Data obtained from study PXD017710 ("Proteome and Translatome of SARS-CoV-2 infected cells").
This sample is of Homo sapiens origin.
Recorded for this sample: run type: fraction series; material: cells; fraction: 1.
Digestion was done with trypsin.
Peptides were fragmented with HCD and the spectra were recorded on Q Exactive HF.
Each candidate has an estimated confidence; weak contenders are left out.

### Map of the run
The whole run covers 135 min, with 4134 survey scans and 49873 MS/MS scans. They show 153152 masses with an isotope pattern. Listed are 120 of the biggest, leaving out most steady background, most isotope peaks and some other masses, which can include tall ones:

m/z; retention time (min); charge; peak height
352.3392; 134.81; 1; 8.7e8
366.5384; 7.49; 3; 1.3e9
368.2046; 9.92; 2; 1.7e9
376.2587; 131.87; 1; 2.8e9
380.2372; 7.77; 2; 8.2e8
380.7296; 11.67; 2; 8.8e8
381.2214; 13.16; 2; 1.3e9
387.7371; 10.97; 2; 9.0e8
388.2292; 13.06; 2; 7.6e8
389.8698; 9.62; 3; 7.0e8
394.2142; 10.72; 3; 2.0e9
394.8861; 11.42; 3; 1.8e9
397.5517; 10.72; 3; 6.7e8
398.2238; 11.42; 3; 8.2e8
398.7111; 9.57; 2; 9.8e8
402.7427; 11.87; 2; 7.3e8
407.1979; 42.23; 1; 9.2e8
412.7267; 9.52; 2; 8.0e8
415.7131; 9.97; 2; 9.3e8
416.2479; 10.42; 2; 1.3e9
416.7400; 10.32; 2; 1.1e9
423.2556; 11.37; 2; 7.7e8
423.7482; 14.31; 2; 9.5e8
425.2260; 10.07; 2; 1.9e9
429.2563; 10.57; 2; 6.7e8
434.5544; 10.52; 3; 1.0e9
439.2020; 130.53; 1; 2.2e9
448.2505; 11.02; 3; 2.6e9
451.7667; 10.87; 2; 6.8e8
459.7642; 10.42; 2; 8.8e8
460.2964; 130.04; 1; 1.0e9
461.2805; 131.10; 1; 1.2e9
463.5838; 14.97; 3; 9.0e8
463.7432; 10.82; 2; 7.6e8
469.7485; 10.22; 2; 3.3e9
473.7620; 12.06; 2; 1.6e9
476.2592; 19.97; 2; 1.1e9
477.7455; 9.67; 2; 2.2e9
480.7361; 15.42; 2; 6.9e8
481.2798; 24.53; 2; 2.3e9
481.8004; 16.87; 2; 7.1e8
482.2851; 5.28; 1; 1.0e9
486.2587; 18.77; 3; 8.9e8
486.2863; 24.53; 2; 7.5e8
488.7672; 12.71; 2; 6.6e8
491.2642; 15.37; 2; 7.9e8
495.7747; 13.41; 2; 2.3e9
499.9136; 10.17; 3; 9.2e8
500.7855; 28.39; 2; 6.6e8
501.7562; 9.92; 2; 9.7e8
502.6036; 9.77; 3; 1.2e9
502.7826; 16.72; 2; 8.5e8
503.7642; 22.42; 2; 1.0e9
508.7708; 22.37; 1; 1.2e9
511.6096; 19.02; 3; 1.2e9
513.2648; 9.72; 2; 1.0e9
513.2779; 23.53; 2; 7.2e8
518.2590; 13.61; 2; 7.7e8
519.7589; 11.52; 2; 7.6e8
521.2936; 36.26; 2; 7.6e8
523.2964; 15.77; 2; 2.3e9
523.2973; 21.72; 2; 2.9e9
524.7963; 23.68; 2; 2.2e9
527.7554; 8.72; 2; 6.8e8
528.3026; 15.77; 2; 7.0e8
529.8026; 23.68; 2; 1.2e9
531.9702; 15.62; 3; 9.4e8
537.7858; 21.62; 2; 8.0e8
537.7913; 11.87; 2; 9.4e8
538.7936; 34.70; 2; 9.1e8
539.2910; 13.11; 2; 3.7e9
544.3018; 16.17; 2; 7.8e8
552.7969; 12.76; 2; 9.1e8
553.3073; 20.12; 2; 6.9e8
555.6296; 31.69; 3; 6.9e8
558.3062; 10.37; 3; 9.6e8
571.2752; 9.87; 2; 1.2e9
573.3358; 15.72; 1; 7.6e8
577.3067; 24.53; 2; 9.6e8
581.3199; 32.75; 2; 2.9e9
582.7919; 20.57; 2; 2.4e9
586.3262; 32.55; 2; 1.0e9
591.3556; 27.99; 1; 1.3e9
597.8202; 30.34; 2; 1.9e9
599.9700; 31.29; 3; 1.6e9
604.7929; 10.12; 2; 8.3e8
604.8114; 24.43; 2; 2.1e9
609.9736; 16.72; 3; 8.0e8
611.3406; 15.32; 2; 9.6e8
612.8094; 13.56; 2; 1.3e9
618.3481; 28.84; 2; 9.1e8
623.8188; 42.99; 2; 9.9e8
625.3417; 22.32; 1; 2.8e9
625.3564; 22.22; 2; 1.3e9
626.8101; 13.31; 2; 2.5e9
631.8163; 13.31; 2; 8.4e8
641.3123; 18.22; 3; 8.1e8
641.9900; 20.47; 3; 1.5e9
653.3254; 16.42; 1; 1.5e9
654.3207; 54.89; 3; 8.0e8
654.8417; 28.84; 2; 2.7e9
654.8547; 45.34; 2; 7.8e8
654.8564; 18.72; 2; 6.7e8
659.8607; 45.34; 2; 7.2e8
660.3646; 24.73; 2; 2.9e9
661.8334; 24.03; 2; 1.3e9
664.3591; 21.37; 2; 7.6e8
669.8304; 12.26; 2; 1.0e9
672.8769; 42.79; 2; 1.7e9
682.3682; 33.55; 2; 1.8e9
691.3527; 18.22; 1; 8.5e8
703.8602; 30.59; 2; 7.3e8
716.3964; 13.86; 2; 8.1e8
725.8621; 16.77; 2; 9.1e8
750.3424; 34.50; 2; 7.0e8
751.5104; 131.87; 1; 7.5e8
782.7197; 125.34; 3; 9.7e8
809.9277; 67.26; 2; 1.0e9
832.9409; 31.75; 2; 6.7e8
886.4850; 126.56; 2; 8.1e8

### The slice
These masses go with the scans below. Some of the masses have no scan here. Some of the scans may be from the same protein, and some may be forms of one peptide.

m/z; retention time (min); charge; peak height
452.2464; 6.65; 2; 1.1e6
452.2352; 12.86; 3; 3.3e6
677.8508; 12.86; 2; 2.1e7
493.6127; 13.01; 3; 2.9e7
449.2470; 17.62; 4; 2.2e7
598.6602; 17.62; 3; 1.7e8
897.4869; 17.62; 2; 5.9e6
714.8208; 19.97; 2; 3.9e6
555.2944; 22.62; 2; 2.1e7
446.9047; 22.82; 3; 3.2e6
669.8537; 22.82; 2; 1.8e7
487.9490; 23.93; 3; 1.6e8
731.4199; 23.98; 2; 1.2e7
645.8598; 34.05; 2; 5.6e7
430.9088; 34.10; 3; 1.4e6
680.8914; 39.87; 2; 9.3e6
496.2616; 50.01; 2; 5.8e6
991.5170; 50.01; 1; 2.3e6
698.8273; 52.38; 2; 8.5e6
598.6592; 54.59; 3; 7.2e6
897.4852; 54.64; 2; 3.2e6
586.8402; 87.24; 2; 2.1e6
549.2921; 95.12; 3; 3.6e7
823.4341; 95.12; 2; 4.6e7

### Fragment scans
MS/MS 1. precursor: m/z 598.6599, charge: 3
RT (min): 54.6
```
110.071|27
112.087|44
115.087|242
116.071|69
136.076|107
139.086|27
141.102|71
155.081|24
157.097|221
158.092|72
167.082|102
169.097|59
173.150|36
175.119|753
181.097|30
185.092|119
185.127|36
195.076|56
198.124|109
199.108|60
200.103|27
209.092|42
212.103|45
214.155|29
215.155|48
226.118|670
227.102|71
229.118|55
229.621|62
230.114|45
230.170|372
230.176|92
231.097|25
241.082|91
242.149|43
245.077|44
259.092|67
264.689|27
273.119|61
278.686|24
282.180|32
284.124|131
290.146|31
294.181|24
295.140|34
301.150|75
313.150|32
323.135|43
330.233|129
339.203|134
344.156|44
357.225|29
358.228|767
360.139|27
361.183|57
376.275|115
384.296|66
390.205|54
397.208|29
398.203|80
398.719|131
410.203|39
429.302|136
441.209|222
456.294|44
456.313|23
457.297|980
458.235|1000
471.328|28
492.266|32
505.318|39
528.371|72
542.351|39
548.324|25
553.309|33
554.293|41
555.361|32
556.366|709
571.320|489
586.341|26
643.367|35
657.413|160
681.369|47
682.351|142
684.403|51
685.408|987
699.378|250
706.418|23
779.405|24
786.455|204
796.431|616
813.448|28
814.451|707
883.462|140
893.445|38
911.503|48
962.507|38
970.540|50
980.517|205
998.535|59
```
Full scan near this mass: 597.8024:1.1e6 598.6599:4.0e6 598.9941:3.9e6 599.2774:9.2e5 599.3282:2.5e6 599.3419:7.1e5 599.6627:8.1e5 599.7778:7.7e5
Assigned peaks: 112.087 = immonium R-NH3, 141.102 = int. PA-CO, 157.097 = int. PS-CO, 158.092 = y1-NH3+, 167.082 = int. PS-H2O, 169.097 = int. PA, 175.119 = y1+, 181.097 = y3++, 185.092 = int. PS, 198.124 = int. PQ-CO, 199.108 = int. EP-CO, 209.092 = int. EP-H2O, 214.155 = int. QL-CO, 226.118 = int. PQ, 227.102 = int. EP, 229.118 = int. VE, 229.621 = y4++, 230.170 = intact tag, 231.097 = int. EE-CO, 241.082 = int. EE-H2O, 242.149 = int. QL, 259.092 = int. EE, 273.119 = y2-NH3+, 282.180 = int. LPA, 284.124 = int. PAD, 290.146 = y2+, 295.140 = int. SPQ-H2O, 313.150 = int. SPQ, 330.233 = a1+, 339.203 = int. PQL, 344.156 = y3-NH3+, 358.228 = b1+, 361.183 = y3+, 390.205 = y7-NH3++, 397.208 = int. LPAD, 398.719 = y7++, 410.203 = int. PSPQ, 429.302 = a2+, 441.209 = y4-NH3+, 457.297 = b2+, 458.235 = y4+, 528.371 = a3+, 553.309 = y5-H2O+, 554.293 = y5-NH3+, 556.366 = b3+, 571.320 = y5+, 657.413 = a4+, 681.369 = y6-H2O+, 682.351 = y6-NH3+, 685.408 = b4+, 699.378 = y6+, 779.405 = y7-NH3+, 786.455 = a5+, 796.431 = y7+, 814.451 = b5+, 883.462 = y8+, 911.503 = b6+, 962.507 = y9-H2O+, 970.540 = a7+, 980.517 = y9+, 998.535 = b7+
ID: [TMT6plex]-QVVEEPSPQLPADR (very high, 99%)
Protein: Dual specificity mitogen-activated protein kinase kinase 3 (MAP2K3, P46734)

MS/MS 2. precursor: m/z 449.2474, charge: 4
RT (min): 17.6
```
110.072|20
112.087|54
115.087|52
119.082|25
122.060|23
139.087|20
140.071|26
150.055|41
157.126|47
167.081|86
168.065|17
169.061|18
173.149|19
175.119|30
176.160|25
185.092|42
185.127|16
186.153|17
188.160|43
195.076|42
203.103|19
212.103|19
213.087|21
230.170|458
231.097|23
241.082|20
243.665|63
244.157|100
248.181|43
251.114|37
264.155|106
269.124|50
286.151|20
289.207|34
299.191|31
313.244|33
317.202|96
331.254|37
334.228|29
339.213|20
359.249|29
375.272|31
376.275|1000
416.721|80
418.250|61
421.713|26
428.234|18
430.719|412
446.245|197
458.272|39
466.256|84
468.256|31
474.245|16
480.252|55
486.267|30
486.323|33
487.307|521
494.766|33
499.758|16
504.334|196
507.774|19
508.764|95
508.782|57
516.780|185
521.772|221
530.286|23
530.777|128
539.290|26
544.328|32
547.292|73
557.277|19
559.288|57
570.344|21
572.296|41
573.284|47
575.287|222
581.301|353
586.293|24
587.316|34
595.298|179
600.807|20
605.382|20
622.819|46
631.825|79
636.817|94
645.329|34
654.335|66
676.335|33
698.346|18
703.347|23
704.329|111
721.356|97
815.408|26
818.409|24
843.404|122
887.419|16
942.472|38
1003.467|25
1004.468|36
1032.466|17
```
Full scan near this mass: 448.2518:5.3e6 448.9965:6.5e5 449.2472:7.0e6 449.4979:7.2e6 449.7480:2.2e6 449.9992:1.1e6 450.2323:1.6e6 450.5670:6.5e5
Assigned peaks: 112.087 = immonium R-NH3, 203.103 = int. TE-CO, 213.087 = int. TE-H2O, 230.170 = intact tag, 231.097 = int. TE, 244.157 = y2-NH3++, 286.151 = int. ER, 289.207 = a1+, 317.202 = b1+, 359.249 = y1-NH3+, 376.275 = y1+, 418.250 = a2+, 421.713 = b5-H2O++, 428.234 = b2-H2O+, 430.719 = b5++, 446.245 = b2+, 480.252 = b6++, 486.267 = int. ERVT, 486.323 = y2-H2O+, 487.307 = y2-NH3+, 504.334 = y2+, 521.772 = b7-H2O++, 530.777 = b7++, 547.292 = a3+, 557.277 = b3-H2O+, 575.287 = b3+, 586.293 = b8-H2O++, 595.298 = b8++, 605.382 = y3+, 636.817 = b9-H2O++, 676.335 = a4+, 704.329 = b4+, 843.404 = b5-NH3+, 942.472 = b6-NH3+
ID: [TMT6plex]-SEEERVTETQK[TMT6plex] (very high, 99%)
Protein: Radixin (RDX, P35241)

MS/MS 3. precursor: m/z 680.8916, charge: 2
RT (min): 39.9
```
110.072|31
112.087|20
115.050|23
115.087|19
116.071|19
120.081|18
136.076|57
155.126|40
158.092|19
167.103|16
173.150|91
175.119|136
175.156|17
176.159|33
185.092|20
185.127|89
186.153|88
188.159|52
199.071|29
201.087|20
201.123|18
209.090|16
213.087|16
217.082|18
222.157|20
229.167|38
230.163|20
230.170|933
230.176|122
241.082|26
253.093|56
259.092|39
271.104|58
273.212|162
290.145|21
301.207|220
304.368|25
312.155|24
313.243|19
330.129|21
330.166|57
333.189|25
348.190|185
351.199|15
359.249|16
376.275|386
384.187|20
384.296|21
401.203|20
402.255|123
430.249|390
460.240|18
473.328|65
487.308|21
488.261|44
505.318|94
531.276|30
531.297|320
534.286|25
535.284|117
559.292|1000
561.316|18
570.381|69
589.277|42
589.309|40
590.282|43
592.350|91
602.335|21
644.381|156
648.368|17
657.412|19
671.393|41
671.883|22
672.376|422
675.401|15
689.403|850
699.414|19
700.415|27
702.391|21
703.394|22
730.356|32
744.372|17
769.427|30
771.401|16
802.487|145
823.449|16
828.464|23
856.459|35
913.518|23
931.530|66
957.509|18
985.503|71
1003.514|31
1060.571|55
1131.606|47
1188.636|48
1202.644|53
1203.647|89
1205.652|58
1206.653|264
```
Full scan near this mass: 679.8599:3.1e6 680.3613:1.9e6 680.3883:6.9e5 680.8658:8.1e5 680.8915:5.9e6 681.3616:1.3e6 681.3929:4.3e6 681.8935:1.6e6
Assigned peaks: 185.092 = int. PS, 199.071 = int. SE-H2O, 217.082 = int. SE, 230.170 = intact tag, 241.082 = int. EE-H2O, 259.092 = int. EE, 273.212 = a1+, 301.207 = b1+, 359.249 = y1-NH3+, 376.275 = y1+, 402.255 = a2+, 430.249 = b2+, 487.308 = y2-H2O+, 505.318 = y2+, 531.297 = a3+, 559.292 = b3+, 592.350 = y3+, 644.381 = a4+, 671.393 = y4-H2O+, 671.883 = parent-H2O++, 672.376 = b4+, 689.403 = y4+, 769.427 = b5+, 802.487 = y5+, 828.464 = a6+, 856.459 = b6+, 913.518 = y6-H2O+, 931.530 = y6+, 957.509 = a7+, 985.503 = b7+, 1060.571 = y7+
ID: [TMT6plex]-AEELPSEK[TMT6plex] (very high, 99%)
Protein: Cytoplasmic 60S subunit biogenesis factor ZNF622 (ZNF622, Q969S3)

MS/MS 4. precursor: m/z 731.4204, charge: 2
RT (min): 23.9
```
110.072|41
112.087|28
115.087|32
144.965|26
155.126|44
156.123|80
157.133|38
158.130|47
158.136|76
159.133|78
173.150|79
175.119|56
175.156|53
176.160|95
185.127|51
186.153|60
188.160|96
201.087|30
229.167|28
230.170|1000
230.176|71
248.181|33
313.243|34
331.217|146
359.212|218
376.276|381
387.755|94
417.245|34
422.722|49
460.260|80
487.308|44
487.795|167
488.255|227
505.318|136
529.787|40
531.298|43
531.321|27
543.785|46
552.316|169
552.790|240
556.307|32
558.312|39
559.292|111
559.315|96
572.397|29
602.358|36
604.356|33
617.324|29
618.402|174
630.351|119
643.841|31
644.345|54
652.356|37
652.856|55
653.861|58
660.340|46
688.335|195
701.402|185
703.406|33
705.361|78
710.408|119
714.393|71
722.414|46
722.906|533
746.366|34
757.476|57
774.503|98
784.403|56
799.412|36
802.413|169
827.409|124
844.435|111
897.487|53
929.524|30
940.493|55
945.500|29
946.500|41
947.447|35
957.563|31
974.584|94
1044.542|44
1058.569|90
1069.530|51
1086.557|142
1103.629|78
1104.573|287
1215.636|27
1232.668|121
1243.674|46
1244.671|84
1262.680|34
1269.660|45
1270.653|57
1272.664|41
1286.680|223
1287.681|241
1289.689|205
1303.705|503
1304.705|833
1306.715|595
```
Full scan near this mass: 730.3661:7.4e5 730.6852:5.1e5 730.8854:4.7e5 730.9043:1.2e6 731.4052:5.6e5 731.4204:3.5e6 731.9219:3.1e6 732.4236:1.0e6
Assigned peaks: 112.087 = immonium R-NH3, 230.170 = intact tag, 331.217 = a1+, 359.212 = b1+, 376.276 = y1+, 387.755 = y4++, 422.722 = b5++, 460.260 = a2+, 487.308 = y2-H2O+, 487.795 = y6++, 488.255 = b2+, 505.318 = y2+, 531.298 = a3+, 543.785 = b7++, 552.316 = y7++, 559.292 = b3+, 618.402 = y3+, 660.340 = a4+, 688.335 = b4+, 722.414 = parent-H2O++, 722.906 = parent-NH3++, 757.476 = y4-NH3+, 774.503 = y4+, 827.409 = b5-NH3+, 844.435 = b5+, 940.493 = b6-NH3+, 957.563 = y6-NH3+, 974.584 = y6+, 1058.569 = a7+, 1069.530 = b7-NH3+, 1086.557 = b7+, 1103.629 = y7+
ID: [TMT6plex]-EEAERLEK[TMT6plex] (very high, 99%)
Protein: Radixin (RDX, P35241)

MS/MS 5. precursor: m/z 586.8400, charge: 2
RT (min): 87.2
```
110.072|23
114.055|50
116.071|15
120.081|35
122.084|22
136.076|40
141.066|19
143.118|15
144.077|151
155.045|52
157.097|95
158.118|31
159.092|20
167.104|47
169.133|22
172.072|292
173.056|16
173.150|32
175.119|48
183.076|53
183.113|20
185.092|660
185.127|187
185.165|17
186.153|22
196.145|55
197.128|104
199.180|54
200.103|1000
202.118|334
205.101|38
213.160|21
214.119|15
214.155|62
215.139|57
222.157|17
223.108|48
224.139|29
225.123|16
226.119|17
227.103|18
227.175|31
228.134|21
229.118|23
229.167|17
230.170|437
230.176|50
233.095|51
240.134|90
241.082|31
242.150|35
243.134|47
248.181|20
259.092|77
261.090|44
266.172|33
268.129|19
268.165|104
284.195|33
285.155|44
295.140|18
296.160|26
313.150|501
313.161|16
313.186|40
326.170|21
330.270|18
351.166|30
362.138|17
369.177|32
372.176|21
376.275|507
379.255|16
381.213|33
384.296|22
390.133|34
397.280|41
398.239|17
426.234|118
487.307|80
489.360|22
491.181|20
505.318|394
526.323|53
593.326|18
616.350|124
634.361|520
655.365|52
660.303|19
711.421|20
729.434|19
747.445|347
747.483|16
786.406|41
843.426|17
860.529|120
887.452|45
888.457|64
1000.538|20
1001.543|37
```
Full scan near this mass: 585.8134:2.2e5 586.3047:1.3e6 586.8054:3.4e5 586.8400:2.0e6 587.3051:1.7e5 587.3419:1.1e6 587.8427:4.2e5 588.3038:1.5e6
Assigned peaks: 114.055 = b1+, 157.097 = a2+, 185.092 = b2+, 199.180 = int. LL-CO, 200.103 = int. AQ, 214.155 = int. QL-CO, 215.139 = int. LE-CO, 225.123 = int. LE-H2O, 227.175 = int. LL, 230.170 = intact tag, 241.082 = int. EE-H2O, 242.150 = int. QL, 243.134 = int. LE, 259.092 = int. EE, 285.155 = a3+, 295.140 = b3-H2O+, 313.150 = b3+, 313.186 = int. AQL, 372.176 = int. LEE, 376.275 = y1+, 398.239 = a4+, 426.234 = b4+, 487.307 = y2-H2O+, 505.318 = y2+, 616.350 = y3-H2O+, 634.361 = y3+, 729.434 = y4-H2O+, 747.445 = y4+, 860.529 = y5+
ID: [Acetyl]-AAQLLEEK[TMT6plex] (very high, 99%)
Protein: E3 ubiquitin-protein ligase TRIM65 (TRIM65, Q6PJ69)

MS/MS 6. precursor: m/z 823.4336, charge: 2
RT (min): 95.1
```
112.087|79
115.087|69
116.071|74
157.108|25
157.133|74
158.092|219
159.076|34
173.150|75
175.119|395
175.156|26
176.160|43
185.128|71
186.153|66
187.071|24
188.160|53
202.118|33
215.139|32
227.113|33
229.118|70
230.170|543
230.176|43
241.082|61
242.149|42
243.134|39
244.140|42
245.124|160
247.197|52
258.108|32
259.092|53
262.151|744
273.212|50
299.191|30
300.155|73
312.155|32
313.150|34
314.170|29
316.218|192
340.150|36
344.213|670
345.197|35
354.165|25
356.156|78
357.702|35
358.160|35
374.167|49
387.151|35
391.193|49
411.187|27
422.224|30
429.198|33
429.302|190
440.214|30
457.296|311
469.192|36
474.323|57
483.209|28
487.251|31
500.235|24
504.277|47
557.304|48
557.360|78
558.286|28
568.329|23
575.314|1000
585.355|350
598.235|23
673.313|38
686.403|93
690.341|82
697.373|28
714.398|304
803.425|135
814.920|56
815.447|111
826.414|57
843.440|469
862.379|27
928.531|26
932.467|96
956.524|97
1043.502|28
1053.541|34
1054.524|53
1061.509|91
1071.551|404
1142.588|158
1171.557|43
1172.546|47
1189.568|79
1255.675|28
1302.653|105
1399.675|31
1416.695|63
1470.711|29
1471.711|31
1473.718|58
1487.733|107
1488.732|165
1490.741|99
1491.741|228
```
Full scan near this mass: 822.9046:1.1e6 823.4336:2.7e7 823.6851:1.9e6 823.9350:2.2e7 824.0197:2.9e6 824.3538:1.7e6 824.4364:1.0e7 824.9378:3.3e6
Assigned peaks: 112.087 = immonium R-NH3, 157.108 = y1-H2O+, 157.133 = int. AL-CO, 158.092 = y1-NH3+, 159.076 = int. DA-CO, 175.119 = y1+, 185.128 = int. AL, 187.071 = int. DA, 215.139 = int. EI-CO, 229.118 = int. ID, 230.170 = intact tag, 241.082 = int. EE-H2O, 242.149 = int. LQ, 243.134 = int. EI, 244.140 = y2-H2O+, 245.124 = y2-NH3+, 258.108 = int. QE, 259.092 = int. EE, 262.151 = y2+, 300.155 = int. IDA, 314.170 = int. ALE, 316.218 = a1+, 340.150 = int. EID-H2O, 344.213 = b1+, 358.160 = int. EID, 374.167 = y3-NH3+, 387.151 = int. QEE, 391.193 = y3+, 429.198 = int. EIDA, 429.302 = a2+, 457.296 = b2+, 487.251 = y4-NH3+, 500.235 = int. LQEE, 504.277 = y4+, 557.304 = y5-H2O+, 557.360 = a3+, 558.286 = y5-NH3+, 568.329 = b3-NH3+, 575.314 = y5+, 585.355 = b3+, 673.313 = y6-NH3+, 686.403 = a4+, 690.341 = y6+, 697.373 = b4-NH3+, 714.398 = b4+, 803.425 = y7+, 814.920 = parent-NH3++, 815.447 = a5+, 826.414 = b5-NH3+, 843.440 = b5+, 928.531 = a6+, 932.467 = y8+, 956.524 = b6+, 1043.502 = y9-H2O+, 1053.541 = b7-H2O+, 1054.524 = b7-NH3+, 1061.509 = y9+, 1071.551 = b7+, 1142.588 = b8+, 1171.557 = y10-H2O+, 1172.546 = y10-NH3+, 1189.568 = y10+, 1255.675 = b9+, 1302.653 = y11+
ID: [TMT6plex]-NLQEEIDALESR (very high, 99%)
Protein: Prefoldin subunit 4 (PFDN4, Q9NQP4)

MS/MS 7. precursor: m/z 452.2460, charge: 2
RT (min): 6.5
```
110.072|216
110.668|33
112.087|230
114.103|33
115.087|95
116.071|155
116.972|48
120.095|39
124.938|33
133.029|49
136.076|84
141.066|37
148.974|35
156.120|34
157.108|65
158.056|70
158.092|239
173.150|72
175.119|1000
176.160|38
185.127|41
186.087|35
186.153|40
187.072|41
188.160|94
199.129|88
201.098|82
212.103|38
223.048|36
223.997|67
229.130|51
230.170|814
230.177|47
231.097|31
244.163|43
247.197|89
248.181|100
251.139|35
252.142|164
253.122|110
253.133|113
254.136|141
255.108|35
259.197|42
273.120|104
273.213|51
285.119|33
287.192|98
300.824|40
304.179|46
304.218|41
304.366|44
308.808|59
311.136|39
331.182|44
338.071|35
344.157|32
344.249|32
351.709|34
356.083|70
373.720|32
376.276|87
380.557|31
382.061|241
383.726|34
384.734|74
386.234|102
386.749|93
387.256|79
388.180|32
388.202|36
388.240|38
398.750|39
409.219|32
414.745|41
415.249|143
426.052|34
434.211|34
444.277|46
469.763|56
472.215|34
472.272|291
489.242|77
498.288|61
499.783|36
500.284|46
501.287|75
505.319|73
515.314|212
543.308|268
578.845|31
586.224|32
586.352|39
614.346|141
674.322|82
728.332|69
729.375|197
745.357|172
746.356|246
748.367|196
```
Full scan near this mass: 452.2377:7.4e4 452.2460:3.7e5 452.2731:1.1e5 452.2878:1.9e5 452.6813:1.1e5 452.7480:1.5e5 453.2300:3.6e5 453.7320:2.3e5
Assigned peaks: 112.087 = immonium R-NH3, 157.108 = y1-H2O+, 158.092 = y1-NH3+, 175.119 = y1+, 230.170 = intact tag, 259.197 = a1+, 273.120 = y2-NH3+, 287.192 = b1+, 344.157 = y3-NH3+, 387.256 = a2+, 415.249 = b2+, 444.277 = a3+, 472.215 = y5-NH3+, 472.272 = b3+, 489.242 = y5+, 515.314 = a4+, 543.308 = b4+, 586.352 = a5+, 614.346 = b5+, 729.375 = b6+
ID: [TMT6plex]-GQGAADR (very high, 98%)
Protein: Emopamil-binding protein-like (EBPL, Q9BY08)

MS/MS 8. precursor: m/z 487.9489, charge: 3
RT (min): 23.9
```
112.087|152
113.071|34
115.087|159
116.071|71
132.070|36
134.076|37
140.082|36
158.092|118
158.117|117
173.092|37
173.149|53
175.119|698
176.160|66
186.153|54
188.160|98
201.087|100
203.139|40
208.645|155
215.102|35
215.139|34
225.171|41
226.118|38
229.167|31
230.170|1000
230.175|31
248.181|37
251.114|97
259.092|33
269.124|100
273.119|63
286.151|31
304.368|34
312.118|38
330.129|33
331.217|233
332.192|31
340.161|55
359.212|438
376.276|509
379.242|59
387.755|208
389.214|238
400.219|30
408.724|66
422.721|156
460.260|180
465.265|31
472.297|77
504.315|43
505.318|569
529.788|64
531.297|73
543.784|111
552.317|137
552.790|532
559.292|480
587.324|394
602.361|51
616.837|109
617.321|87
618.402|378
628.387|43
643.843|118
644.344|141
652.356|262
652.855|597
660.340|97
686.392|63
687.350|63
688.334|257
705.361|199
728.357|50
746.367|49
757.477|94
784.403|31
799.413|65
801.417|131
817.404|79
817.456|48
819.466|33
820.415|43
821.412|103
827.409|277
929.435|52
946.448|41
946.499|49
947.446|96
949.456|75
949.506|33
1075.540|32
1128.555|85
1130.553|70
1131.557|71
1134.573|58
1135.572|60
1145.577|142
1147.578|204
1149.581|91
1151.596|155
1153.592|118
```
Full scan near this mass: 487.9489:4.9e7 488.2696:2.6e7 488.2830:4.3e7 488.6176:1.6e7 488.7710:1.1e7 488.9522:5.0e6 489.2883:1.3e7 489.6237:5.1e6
The same neutral mass as scan 4, in a different charge state and at about the same time. Recurring here: that scan's b4+, b5++, b7++, y1+, y2+, y3+, y4++ and y7++.
Assigned peaks: 112.087 = immonium R-NH3, 230.170 = intact tag, 312.118 = int. EAE-H2O, 330.129 = int. EAE, 331.217 = a1+, 359.212 = b1+, 376.276 = y1+, 379.242 = y4-NH3++, 387.755 = y4++, 422.721 = b5++, 460.260 = a2+, 505.318 = y2+, 531.297 = a3+, 543.784 = b7++, 552.317 = y7++, 559.292 = b3+, 618.402 = y3+, 660.340 = a4+, 688.334 = b4+, 757.477 = y4-NH3+, 827.409 = b5-NH3+
ID: [TMT6plex]-EEAERLEK[TMT6plex] (very high, 99%)
Protein: Radixin (RDX, P35241)

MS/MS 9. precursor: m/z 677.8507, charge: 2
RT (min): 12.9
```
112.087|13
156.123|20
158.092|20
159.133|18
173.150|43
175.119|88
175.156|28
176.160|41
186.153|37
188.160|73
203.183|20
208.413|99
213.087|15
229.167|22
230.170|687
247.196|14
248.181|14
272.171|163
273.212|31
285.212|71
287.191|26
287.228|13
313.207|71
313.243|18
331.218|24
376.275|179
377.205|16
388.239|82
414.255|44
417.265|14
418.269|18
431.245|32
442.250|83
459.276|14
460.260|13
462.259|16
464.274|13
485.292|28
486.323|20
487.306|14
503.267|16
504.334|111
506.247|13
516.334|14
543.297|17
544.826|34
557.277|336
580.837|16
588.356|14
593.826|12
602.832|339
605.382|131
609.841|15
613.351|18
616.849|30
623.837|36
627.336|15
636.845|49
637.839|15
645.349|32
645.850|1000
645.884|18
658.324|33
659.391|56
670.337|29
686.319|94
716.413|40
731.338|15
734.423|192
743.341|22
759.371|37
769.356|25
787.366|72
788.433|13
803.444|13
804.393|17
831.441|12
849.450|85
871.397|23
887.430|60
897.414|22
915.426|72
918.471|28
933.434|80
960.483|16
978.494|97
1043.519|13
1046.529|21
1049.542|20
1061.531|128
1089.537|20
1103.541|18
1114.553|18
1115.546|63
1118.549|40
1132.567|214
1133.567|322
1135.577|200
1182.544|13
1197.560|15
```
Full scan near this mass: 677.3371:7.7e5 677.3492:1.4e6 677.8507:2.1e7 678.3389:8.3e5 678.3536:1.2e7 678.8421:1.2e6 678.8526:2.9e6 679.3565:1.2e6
Assigned peaks: 230.170 = intact tag, 376.275 = y1+, 377.205 = b1+, 442.250 = b2-CH4SO+, 486.323 = y2-H2O+, 487.306 = y2-NH3+, 504.334 = y2+, 506.247 = b2+, 557.277 = b3-CH4SO+, 588.356 = y3-NH3+, 605.382 = y3+, 645.850 = parent-CH4SO++, 686.319 = b4-CH4SO+, 716.413 = y4-H2O+, 734.423 = y4+, 787.366 = b5-CH4SO+, 831.441 = y5-H2O+, 849.450 = y5+, 915.426 = b6-CH4SO+, 960.483 = y6-H2O+, 978.494 = y6+
ID: [TMT6plex]-M[Oxidation]EDETQK[TMT6plex] (high, 90%)
Protein: Phosphatidylinositol transfer protein beta isoform (PITPNB, P48739)

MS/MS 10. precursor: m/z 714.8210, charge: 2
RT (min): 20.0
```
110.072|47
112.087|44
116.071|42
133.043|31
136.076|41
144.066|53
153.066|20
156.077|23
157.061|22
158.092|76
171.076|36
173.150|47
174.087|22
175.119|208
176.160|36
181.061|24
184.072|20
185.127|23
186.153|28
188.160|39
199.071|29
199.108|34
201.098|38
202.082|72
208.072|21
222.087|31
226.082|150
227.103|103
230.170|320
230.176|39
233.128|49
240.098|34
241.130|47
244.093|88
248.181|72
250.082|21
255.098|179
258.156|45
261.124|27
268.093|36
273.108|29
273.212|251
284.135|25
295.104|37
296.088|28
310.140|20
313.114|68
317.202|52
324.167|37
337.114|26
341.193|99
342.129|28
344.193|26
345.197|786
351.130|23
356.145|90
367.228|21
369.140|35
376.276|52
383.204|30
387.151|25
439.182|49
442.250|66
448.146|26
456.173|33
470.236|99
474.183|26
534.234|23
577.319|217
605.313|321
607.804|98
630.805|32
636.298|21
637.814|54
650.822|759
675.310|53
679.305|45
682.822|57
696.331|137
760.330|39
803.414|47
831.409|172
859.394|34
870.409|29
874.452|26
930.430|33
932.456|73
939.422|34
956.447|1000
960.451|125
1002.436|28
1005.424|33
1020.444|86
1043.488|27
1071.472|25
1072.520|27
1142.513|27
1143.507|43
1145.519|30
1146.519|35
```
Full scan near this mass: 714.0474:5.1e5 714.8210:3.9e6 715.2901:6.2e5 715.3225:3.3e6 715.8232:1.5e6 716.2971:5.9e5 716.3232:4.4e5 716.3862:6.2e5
Assigned peaks: 112.087 = immonium R-NH3, 136.076 = immonium Y, 158.092 = y1-NH3+, 175.119 = y1+, 230.170 = intact tag, 258.156 = y2-CH4SO+, 317.202 = a1+, 345.197 = b1+, 356.145 = int. PEE, 442.250 = b2+, 534.234 = y4-CH4SO+, 577.319 = a3+, 605.313 = b3+, 682.822 = parent-CH4SO++, 760.330 = y6-CH4SO+, 803.414 = a5+, 831.409 = b5+, 932.456 = a6+, 960.451 = b6+, 1020.444 = y8-CH4SO+, 1043.488 = b7-CH4SO+
ID: [TMT6plex]-DPYPEEM[Oxidation]M[Oxidation]R (very high, 99%)
Protein: Tight junction protein 1 (TJP1, Q07157)

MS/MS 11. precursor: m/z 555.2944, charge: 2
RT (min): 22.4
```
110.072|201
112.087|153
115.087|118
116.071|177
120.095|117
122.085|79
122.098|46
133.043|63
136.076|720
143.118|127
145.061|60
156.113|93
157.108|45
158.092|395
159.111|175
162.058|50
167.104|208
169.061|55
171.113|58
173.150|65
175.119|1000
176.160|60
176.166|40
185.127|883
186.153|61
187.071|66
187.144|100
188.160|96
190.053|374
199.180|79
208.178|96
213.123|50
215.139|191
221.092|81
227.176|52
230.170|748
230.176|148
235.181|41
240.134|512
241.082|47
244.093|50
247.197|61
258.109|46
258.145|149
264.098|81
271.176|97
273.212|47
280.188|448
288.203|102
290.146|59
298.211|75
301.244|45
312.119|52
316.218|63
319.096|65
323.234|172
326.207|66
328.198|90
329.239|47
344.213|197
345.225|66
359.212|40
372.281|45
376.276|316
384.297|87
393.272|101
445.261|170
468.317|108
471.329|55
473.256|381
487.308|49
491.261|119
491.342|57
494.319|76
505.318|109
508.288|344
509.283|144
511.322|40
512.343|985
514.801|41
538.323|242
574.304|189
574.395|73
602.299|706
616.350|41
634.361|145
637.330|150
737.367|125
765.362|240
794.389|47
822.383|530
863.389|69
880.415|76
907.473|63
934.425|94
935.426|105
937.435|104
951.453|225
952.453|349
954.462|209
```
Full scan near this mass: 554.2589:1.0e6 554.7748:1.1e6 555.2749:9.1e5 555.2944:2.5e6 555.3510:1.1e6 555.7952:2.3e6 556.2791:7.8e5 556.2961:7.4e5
Assigned peaks: 112.087 = immonium R-NH3, 136.076 = immonium Y, 157.108 = y1-H2O+, 158.092 = y1-NH3+, 175.119 = y1+, 230.170 = intact tag, 271.176 = y2-NH3+, 288.203 = y2+, 316.218 = a1+, 328.198 = y3-NH3+, 344.213 = b1+, 345.225 = y3+, 445.261 = a2+, 473.256 = b2+, 491.261 = y4-NH3+, 508.288 = y4+, 574.304 = a3+, 602.299 = b3+, 637.330 = y5+, 737.367 = a4+, 765.362 = b4+, 794.389 = a5+, 822.383 = b5+
ID: [TMT6plex]-NEEYGLR (very high, 99%)
Protein: Tight junction protein 1 (TJP1, Q07157) (or a close relative)

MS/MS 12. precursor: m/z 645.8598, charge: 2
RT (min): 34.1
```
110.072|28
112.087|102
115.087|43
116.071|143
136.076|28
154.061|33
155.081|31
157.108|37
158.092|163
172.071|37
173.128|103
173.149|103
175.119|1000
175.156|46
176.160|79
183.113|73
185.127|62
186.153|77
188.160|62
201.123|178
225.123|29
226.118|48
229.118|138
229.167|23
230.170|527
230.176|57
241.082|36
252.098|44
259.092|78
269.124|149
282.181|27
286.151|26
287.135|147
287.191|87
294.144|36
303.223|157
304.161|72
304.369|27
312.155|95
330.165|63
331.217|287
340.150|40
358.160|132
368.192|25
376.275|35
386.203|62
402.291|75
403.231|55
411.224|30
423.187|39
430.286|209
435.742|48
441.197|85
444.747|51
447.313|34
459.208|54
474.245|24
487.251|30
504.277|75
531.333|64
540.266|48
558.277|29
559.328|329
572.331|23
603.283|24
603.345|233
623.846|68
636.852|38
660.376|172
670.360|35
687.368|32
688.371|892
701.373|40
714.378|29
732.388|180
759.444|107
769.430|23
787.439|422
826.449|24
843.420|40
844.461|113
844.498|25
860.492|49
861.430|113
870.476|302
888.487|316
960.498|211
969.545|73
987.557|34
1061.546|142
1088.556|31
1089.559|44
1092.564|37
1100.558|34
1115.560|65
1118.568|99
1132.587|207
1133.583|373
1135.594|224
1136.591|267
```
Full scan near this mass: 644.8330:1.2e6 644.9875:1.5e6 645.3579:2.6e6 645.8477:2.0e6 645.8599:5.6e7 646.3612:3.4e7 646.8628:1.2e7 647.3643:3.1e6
Assigned peaks: 112.087 = immonium R-NH3, 157.108 = y1-H2O+, 158.092 = y1-NH3+, 173.128 = int. VT-CO, 175.119 = y1+, 183.113 = int. VT-H2O, 201.123 = int. VT, 229.118 = int. VE, 230.170 = intact tag, 241.082 = int. EE-H2O, 259.092 = int. EE, 286.151 = y2-H2O+, 287.135 = y2-NH3+, 303.223 = a1+, 304.161 = y2+, 312.155 = int. EVT-H2O, 330.165 = int. EVT, 331.217 = b1+, 340.150 = int. VEE-H2O, 358.160 = int. VEE, 386.203 = y3-NH3+, 402.291 = a2+, 403.231 = y3+, 430.286 = b2+, 459.208 = int. EEVT, 487.251 = y4-NH3+, 504.277 = y4+, 531.333 = a3+, 559.328 = b3+, 603.345 = y5+, 636.852 = parent-H2O++, 660.376 = a4+, 670.360 = b4-H2O+, 688.371 = b4+, 714.378 = y6-H2O+, 732.388 = y6+, 759.444 = a5+, 769.430 = b5-H2O+, 787.439 = b5+, 843.420 = y7-H2O+, 860.492 = a6+, 861.430 = y7+, 870.476 = b6-H2O+, 888.487 = b6+, 960.498 = y8+, 969.545 = b7-H2O+, 987.557 = b7+
ID: [TMT6plex]-TVEEVTVER (very high, 99%)
Protein: Tight junction protein 1 (TJP1, Q07157)

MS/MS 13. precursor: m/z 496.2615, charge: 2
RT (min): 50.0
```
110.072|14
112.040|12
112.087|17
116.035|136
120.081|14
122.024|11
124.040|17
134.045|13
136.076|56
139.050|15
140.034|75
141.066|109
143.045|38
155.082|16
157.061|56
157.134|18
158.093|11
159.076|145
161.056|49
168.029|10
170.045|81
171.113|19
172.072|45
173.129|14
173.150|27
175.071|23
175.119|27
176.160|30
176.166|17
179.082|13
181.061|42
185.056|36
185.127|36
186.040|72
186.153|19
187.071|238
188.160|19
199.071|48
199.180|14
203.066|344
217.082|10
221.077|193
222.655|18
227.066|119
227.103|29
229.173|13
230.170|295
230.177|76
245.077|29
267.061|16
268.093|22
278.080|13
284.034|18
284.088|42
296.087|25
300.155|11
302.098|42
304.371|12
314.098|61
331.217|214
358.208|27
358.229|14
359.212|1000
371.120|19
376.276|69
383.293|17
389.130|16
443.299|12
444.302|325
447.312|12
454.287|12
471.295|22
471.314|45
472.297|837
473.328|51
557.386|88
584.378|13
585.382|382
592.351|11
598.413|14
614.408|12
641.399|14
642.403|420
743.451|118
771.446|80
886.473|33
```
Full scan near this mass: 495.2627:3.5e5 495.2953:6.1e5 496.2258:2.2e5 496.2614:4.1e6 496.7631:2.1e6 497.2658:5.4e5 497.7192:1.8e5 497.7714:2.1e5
Assigned peaks: 159.076 = int. GE-CO, 171.113 = int. LG, 187.071 = int. GE, 203.066 = y2-H2O+, 217.082 = int. ED-CO, 221.077 = y2+, 227.066 = int. ED-H2O, 230.170 = intact tag, 245.077 = int. ED, 284.088 = int. GED-H2O, 300.155 = int. LGE, 302.098 = int. GED, 331.217 = a1+, 359.212 = b1+, 389.130 = y4-H2O+, 444.302 = a2+, 454.287 = b2-H2O+, 472.297 = b2+, 557.386 = a3+, 585.382 = b3+, 614.408 = a4+, 642.403 = b4+, 743.451 = a5+, 771.446 = b5+, 886.473 = b6+
ID: [TMT6plex]-EILGEDS (very high, 99%)
Protein: Dual specificity mitogen-activated protein kinase kinase 3 (MAP2K3, P46734)

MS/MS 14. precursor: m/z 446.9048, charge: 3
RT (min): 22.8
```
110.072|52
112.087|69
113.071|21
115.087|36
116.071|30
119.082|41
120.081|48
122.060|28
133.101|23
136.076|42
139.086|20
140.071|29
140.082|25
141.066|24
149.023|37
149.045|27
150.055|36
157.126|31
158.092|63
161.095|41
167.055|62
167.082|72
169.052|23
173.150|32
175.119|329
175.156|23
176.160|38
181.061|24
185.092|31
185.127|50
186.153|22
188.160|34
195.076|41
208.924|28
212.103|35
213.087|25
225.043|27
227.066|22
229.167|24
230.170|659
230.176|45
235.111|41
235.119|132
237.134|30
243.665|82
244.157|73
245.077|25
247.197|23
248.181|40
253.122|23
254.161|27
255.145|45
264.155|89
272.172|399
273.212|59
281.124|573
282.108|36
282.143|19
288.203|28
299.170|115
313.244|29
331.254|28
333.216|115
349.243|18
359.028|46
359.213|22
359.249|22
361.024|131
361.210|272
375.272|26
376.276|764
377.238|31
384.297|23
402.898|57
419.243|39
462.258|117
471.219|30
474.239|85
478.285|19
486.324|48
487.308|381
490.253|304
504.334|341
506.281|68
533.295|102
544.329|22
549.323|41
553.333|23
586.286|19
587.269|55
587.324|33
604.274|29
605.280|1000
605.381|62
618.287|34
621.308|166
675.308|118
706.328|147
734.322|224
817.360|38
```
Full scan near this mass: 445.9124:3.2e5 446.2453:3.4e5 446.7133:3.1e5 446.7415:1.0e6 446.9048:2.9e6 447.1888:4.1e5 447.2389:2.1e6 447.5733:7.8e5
Against scan 9, the neutral mass is about 15.99 Da lighter. Shared peaks include that scan's y1+, y2+ and y3+. Moved by the same mass: that scan's b1+ to 361.210, b2+ to 490.253.
Assigned peaks: 227.066 = int. ED-H2O, 230.170 = intact tag, 244.157 = y2-NH3++, 245.077 = int. ED, 333.216 = a1+, 359.249 = y1-NH3+, 361.210 = b1+, 376.276 = y1+, 462.258 = a2+, 486.324 = y2-H2O+, 487.308 = y2-NH3+, 490.253 = b2+, 504.334 = y2+, 587.269 = b3-H2O+, 605.280 = b3+, 605.381 = y3+, 706.328 = a4+, 734.322 = b4+, 817.360 = b5-H2O+
ID: [TMT6plex]-MEDETQK[TMT6plex] (very high, 99%)
Protein: Phosphatidylinositol transfer protein beta isoform (PITPNB, P48739)

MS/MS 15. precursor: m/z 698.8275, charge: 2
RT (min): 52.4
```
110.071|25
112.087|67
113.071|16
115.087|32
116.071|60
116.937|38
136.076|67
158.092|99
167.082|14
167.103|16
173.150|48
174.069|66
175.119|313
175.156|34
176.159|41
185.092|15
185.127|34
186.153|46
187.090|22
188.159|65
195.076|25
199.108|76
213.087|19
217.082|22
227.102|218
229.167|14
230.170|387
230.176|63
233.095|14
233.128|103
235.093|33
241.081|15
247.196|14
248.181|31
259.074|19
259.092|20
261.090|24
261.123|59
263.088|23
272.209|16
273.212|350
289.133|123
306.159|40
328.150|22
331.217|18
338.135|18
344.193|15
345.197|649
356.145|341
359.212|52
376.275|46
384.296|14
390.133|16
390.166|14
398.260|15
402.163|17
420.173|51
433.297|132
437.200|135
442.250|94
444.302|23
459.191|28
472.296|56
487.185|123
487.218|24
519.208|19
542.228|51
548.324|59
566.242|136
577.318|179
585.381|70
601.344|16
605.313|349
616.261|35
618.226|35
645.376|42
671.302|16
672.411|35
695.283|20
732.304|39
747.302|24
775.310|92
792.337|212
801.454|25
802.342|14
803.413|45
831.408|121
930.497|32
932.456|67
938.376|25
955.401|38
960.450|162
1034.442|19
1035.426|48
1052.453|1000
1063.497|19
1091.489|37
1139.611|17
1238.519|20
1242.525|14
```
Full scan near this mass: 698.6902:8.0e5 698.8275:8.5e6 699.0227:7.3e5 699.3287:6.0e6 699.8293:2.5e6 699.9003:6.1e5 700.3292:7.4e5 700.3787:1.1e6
Against scan 10, the neutral mass is about 31.99 Da lighter. Recurring here: that scan's b1+, b2+, b3+, b5+, b6+ and y1+.
Assigned peaks: 112.087 = immonium R-NH3, 136.076 = immonium Y, 158.092 = y1-NH3+, 175.119 = y1+, 199.108 = int. PE-CO, 227.102 = int. PE, 230.170 = intact tag, 233.095 = int. EM-CO, 233.128 = int. PY-CO, 235.093 = int. MM-CO, 241.081 = int. EE-H2O, 259.092 = int. EE, 261.090 = int. EM, 261.123 = int. PY, 263.088 = int. MM, 289.133 = y2-NH3+, 306.159 = y2+, 338.135 = int. PEE-H2O, 345.197 = b1+, 356.145 = int. PEE, 390.133 = int. EEM, 390.166 = int. YPE, 420.173 = y3-NH3+, 437.200 = y3+, 442.250 = b2+, 487.185 = int. PEEM, 487.218 = int. PYPE, 519.208 = int. YPEE, 566.242 = y4+, 577.318 = a3+, 605.313 = b3+, 616.261 = int. PYPEE, 618.226 = int. PEEMM, 695.283 = y5+, 747.302 = int. PYPEEM, 775.310 = y6-NH3+, 792.337 = y6+, 803.413 = a5+, 831.408 = b5+, 932.456 = a6+, 938.376 = y7-NH3+, 955.401 = y7+, 960.450 = b6+, 1034.442 = y8-H2O+, 1035.426 = y8-NH3+, 1052.453 = y8+, 1063.497 = a7+, 1091.489 = b7+
ID: [TMT6plex]-DPYPEEMMR (very high, 99%)
Protein: Tight junction protein 1 (TJP1, Q07157)

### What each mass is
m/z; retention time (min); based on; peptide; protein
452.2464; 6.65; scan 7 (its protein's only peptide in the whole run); [TMT6plex]-GQGAADR; EBPL (rests on one peptide)
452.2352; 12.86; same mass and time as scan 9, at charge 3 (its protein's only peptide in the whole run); [TMT6plex]-M[Oxidation]EDETQK[TMT6plex]; PITPNB (rests on one peptide)
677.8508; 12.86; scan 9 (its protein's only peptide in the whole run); [TMT6plex]-M[Oxidation]EDETQK[TMT6plex]; PITPNB (rests on one peptide)
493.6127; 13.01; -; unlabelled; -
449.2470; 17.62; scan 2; [TMT6plex]-SEEERVTETQK[TMT6plex]; RDX
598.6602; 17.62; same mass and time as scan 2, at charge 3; [TMT6plex]-SEEERVTETQK[TMT6plex]; RDX
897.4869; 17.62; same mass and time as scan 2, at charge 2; [TMT6plex]-SEEERVTETQK[TMT6plex]; RDX
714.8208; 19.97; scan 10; [TMT6plex]-DPYPEEM[Oxidation]M[Oxidation]R; TJP1
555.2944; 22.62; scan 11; [TMT6plex]-NEEYGLR; TJP1 (or a close relative)
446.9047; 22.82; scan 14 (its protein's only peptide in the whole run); [TMT6plex]-MEDETQK[TMT6plex]; PITPNB (rests on one peptide)
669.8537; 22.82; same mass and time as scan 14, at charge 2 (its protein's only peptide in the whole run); [TMT6plex]-MEDETQK[TMT6plex]; PITPNB (rests on one peptide)
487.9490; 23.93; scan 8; [TMT6plex]-EEAERLEK[TMT6plex]; RDX
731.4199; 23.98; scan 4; [TMT6plex]-EEAERLEK[TMT6plex]; RDX
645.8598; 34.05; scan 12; [TMT6plex]-TVEEVTVER; TJP1
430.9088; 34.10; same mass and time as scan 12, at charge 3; [TMT6plex]-TVEEVTVER; TJP1
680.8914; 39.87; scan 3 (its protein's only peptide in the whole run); [TMT6plex]-AEELPSEK[TMT6plex]; ZNF622 (rests on one peptide)
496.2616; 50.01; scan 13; [TMT6plex]-EILGEDS; MAP2K3
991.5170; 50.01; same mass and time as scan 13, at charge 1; [TMT6plex]-EILGEDS; MAP2K3
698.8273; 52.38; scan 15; [TMT6plex]-DPYPEEMMR; TJP1
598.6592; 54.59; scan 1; [TMT6plex]-QVVEEPSPQLPADR; MAP2K3
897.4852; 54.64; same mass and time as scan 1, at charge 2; [TMT6plex]-QVVEEPSPQLPADR; MAP2K3
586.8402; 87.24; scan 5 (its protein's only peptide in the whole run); [Acetyl]-AAQLLEEK[TMT6plex]; TRIM65 (rests on one peptide)
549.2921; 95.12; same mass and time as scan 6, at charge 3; [TMT6plex]-NLQEEIDALESR; PFDN4
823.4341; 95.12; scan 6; [TMT6plex]-NLQEEIDALESR; PFDN4

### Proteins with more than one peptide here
- Scans 1 and 13: 2 peptides of Dual specificity mitogen-activated protein kinase kinase 3 (MAP2K3, P46734). These scans cover residues 280-293 and 341-347 of its 347 residues.
- Scans 2, 4 and 8: 2 peptides of Radixin (RDX, P35241). These scans cover residues 384-391 and 510-520 of its 583 residues.
- Scans 10, 11, 12 and 15: 3 peptides of Tight junction protein 1 (TJP1, Q07157). These scans cover residues 195-201, 366-374 and 1006-1014 of its 1748 residues. 1 of the peptides could also come from a close relative.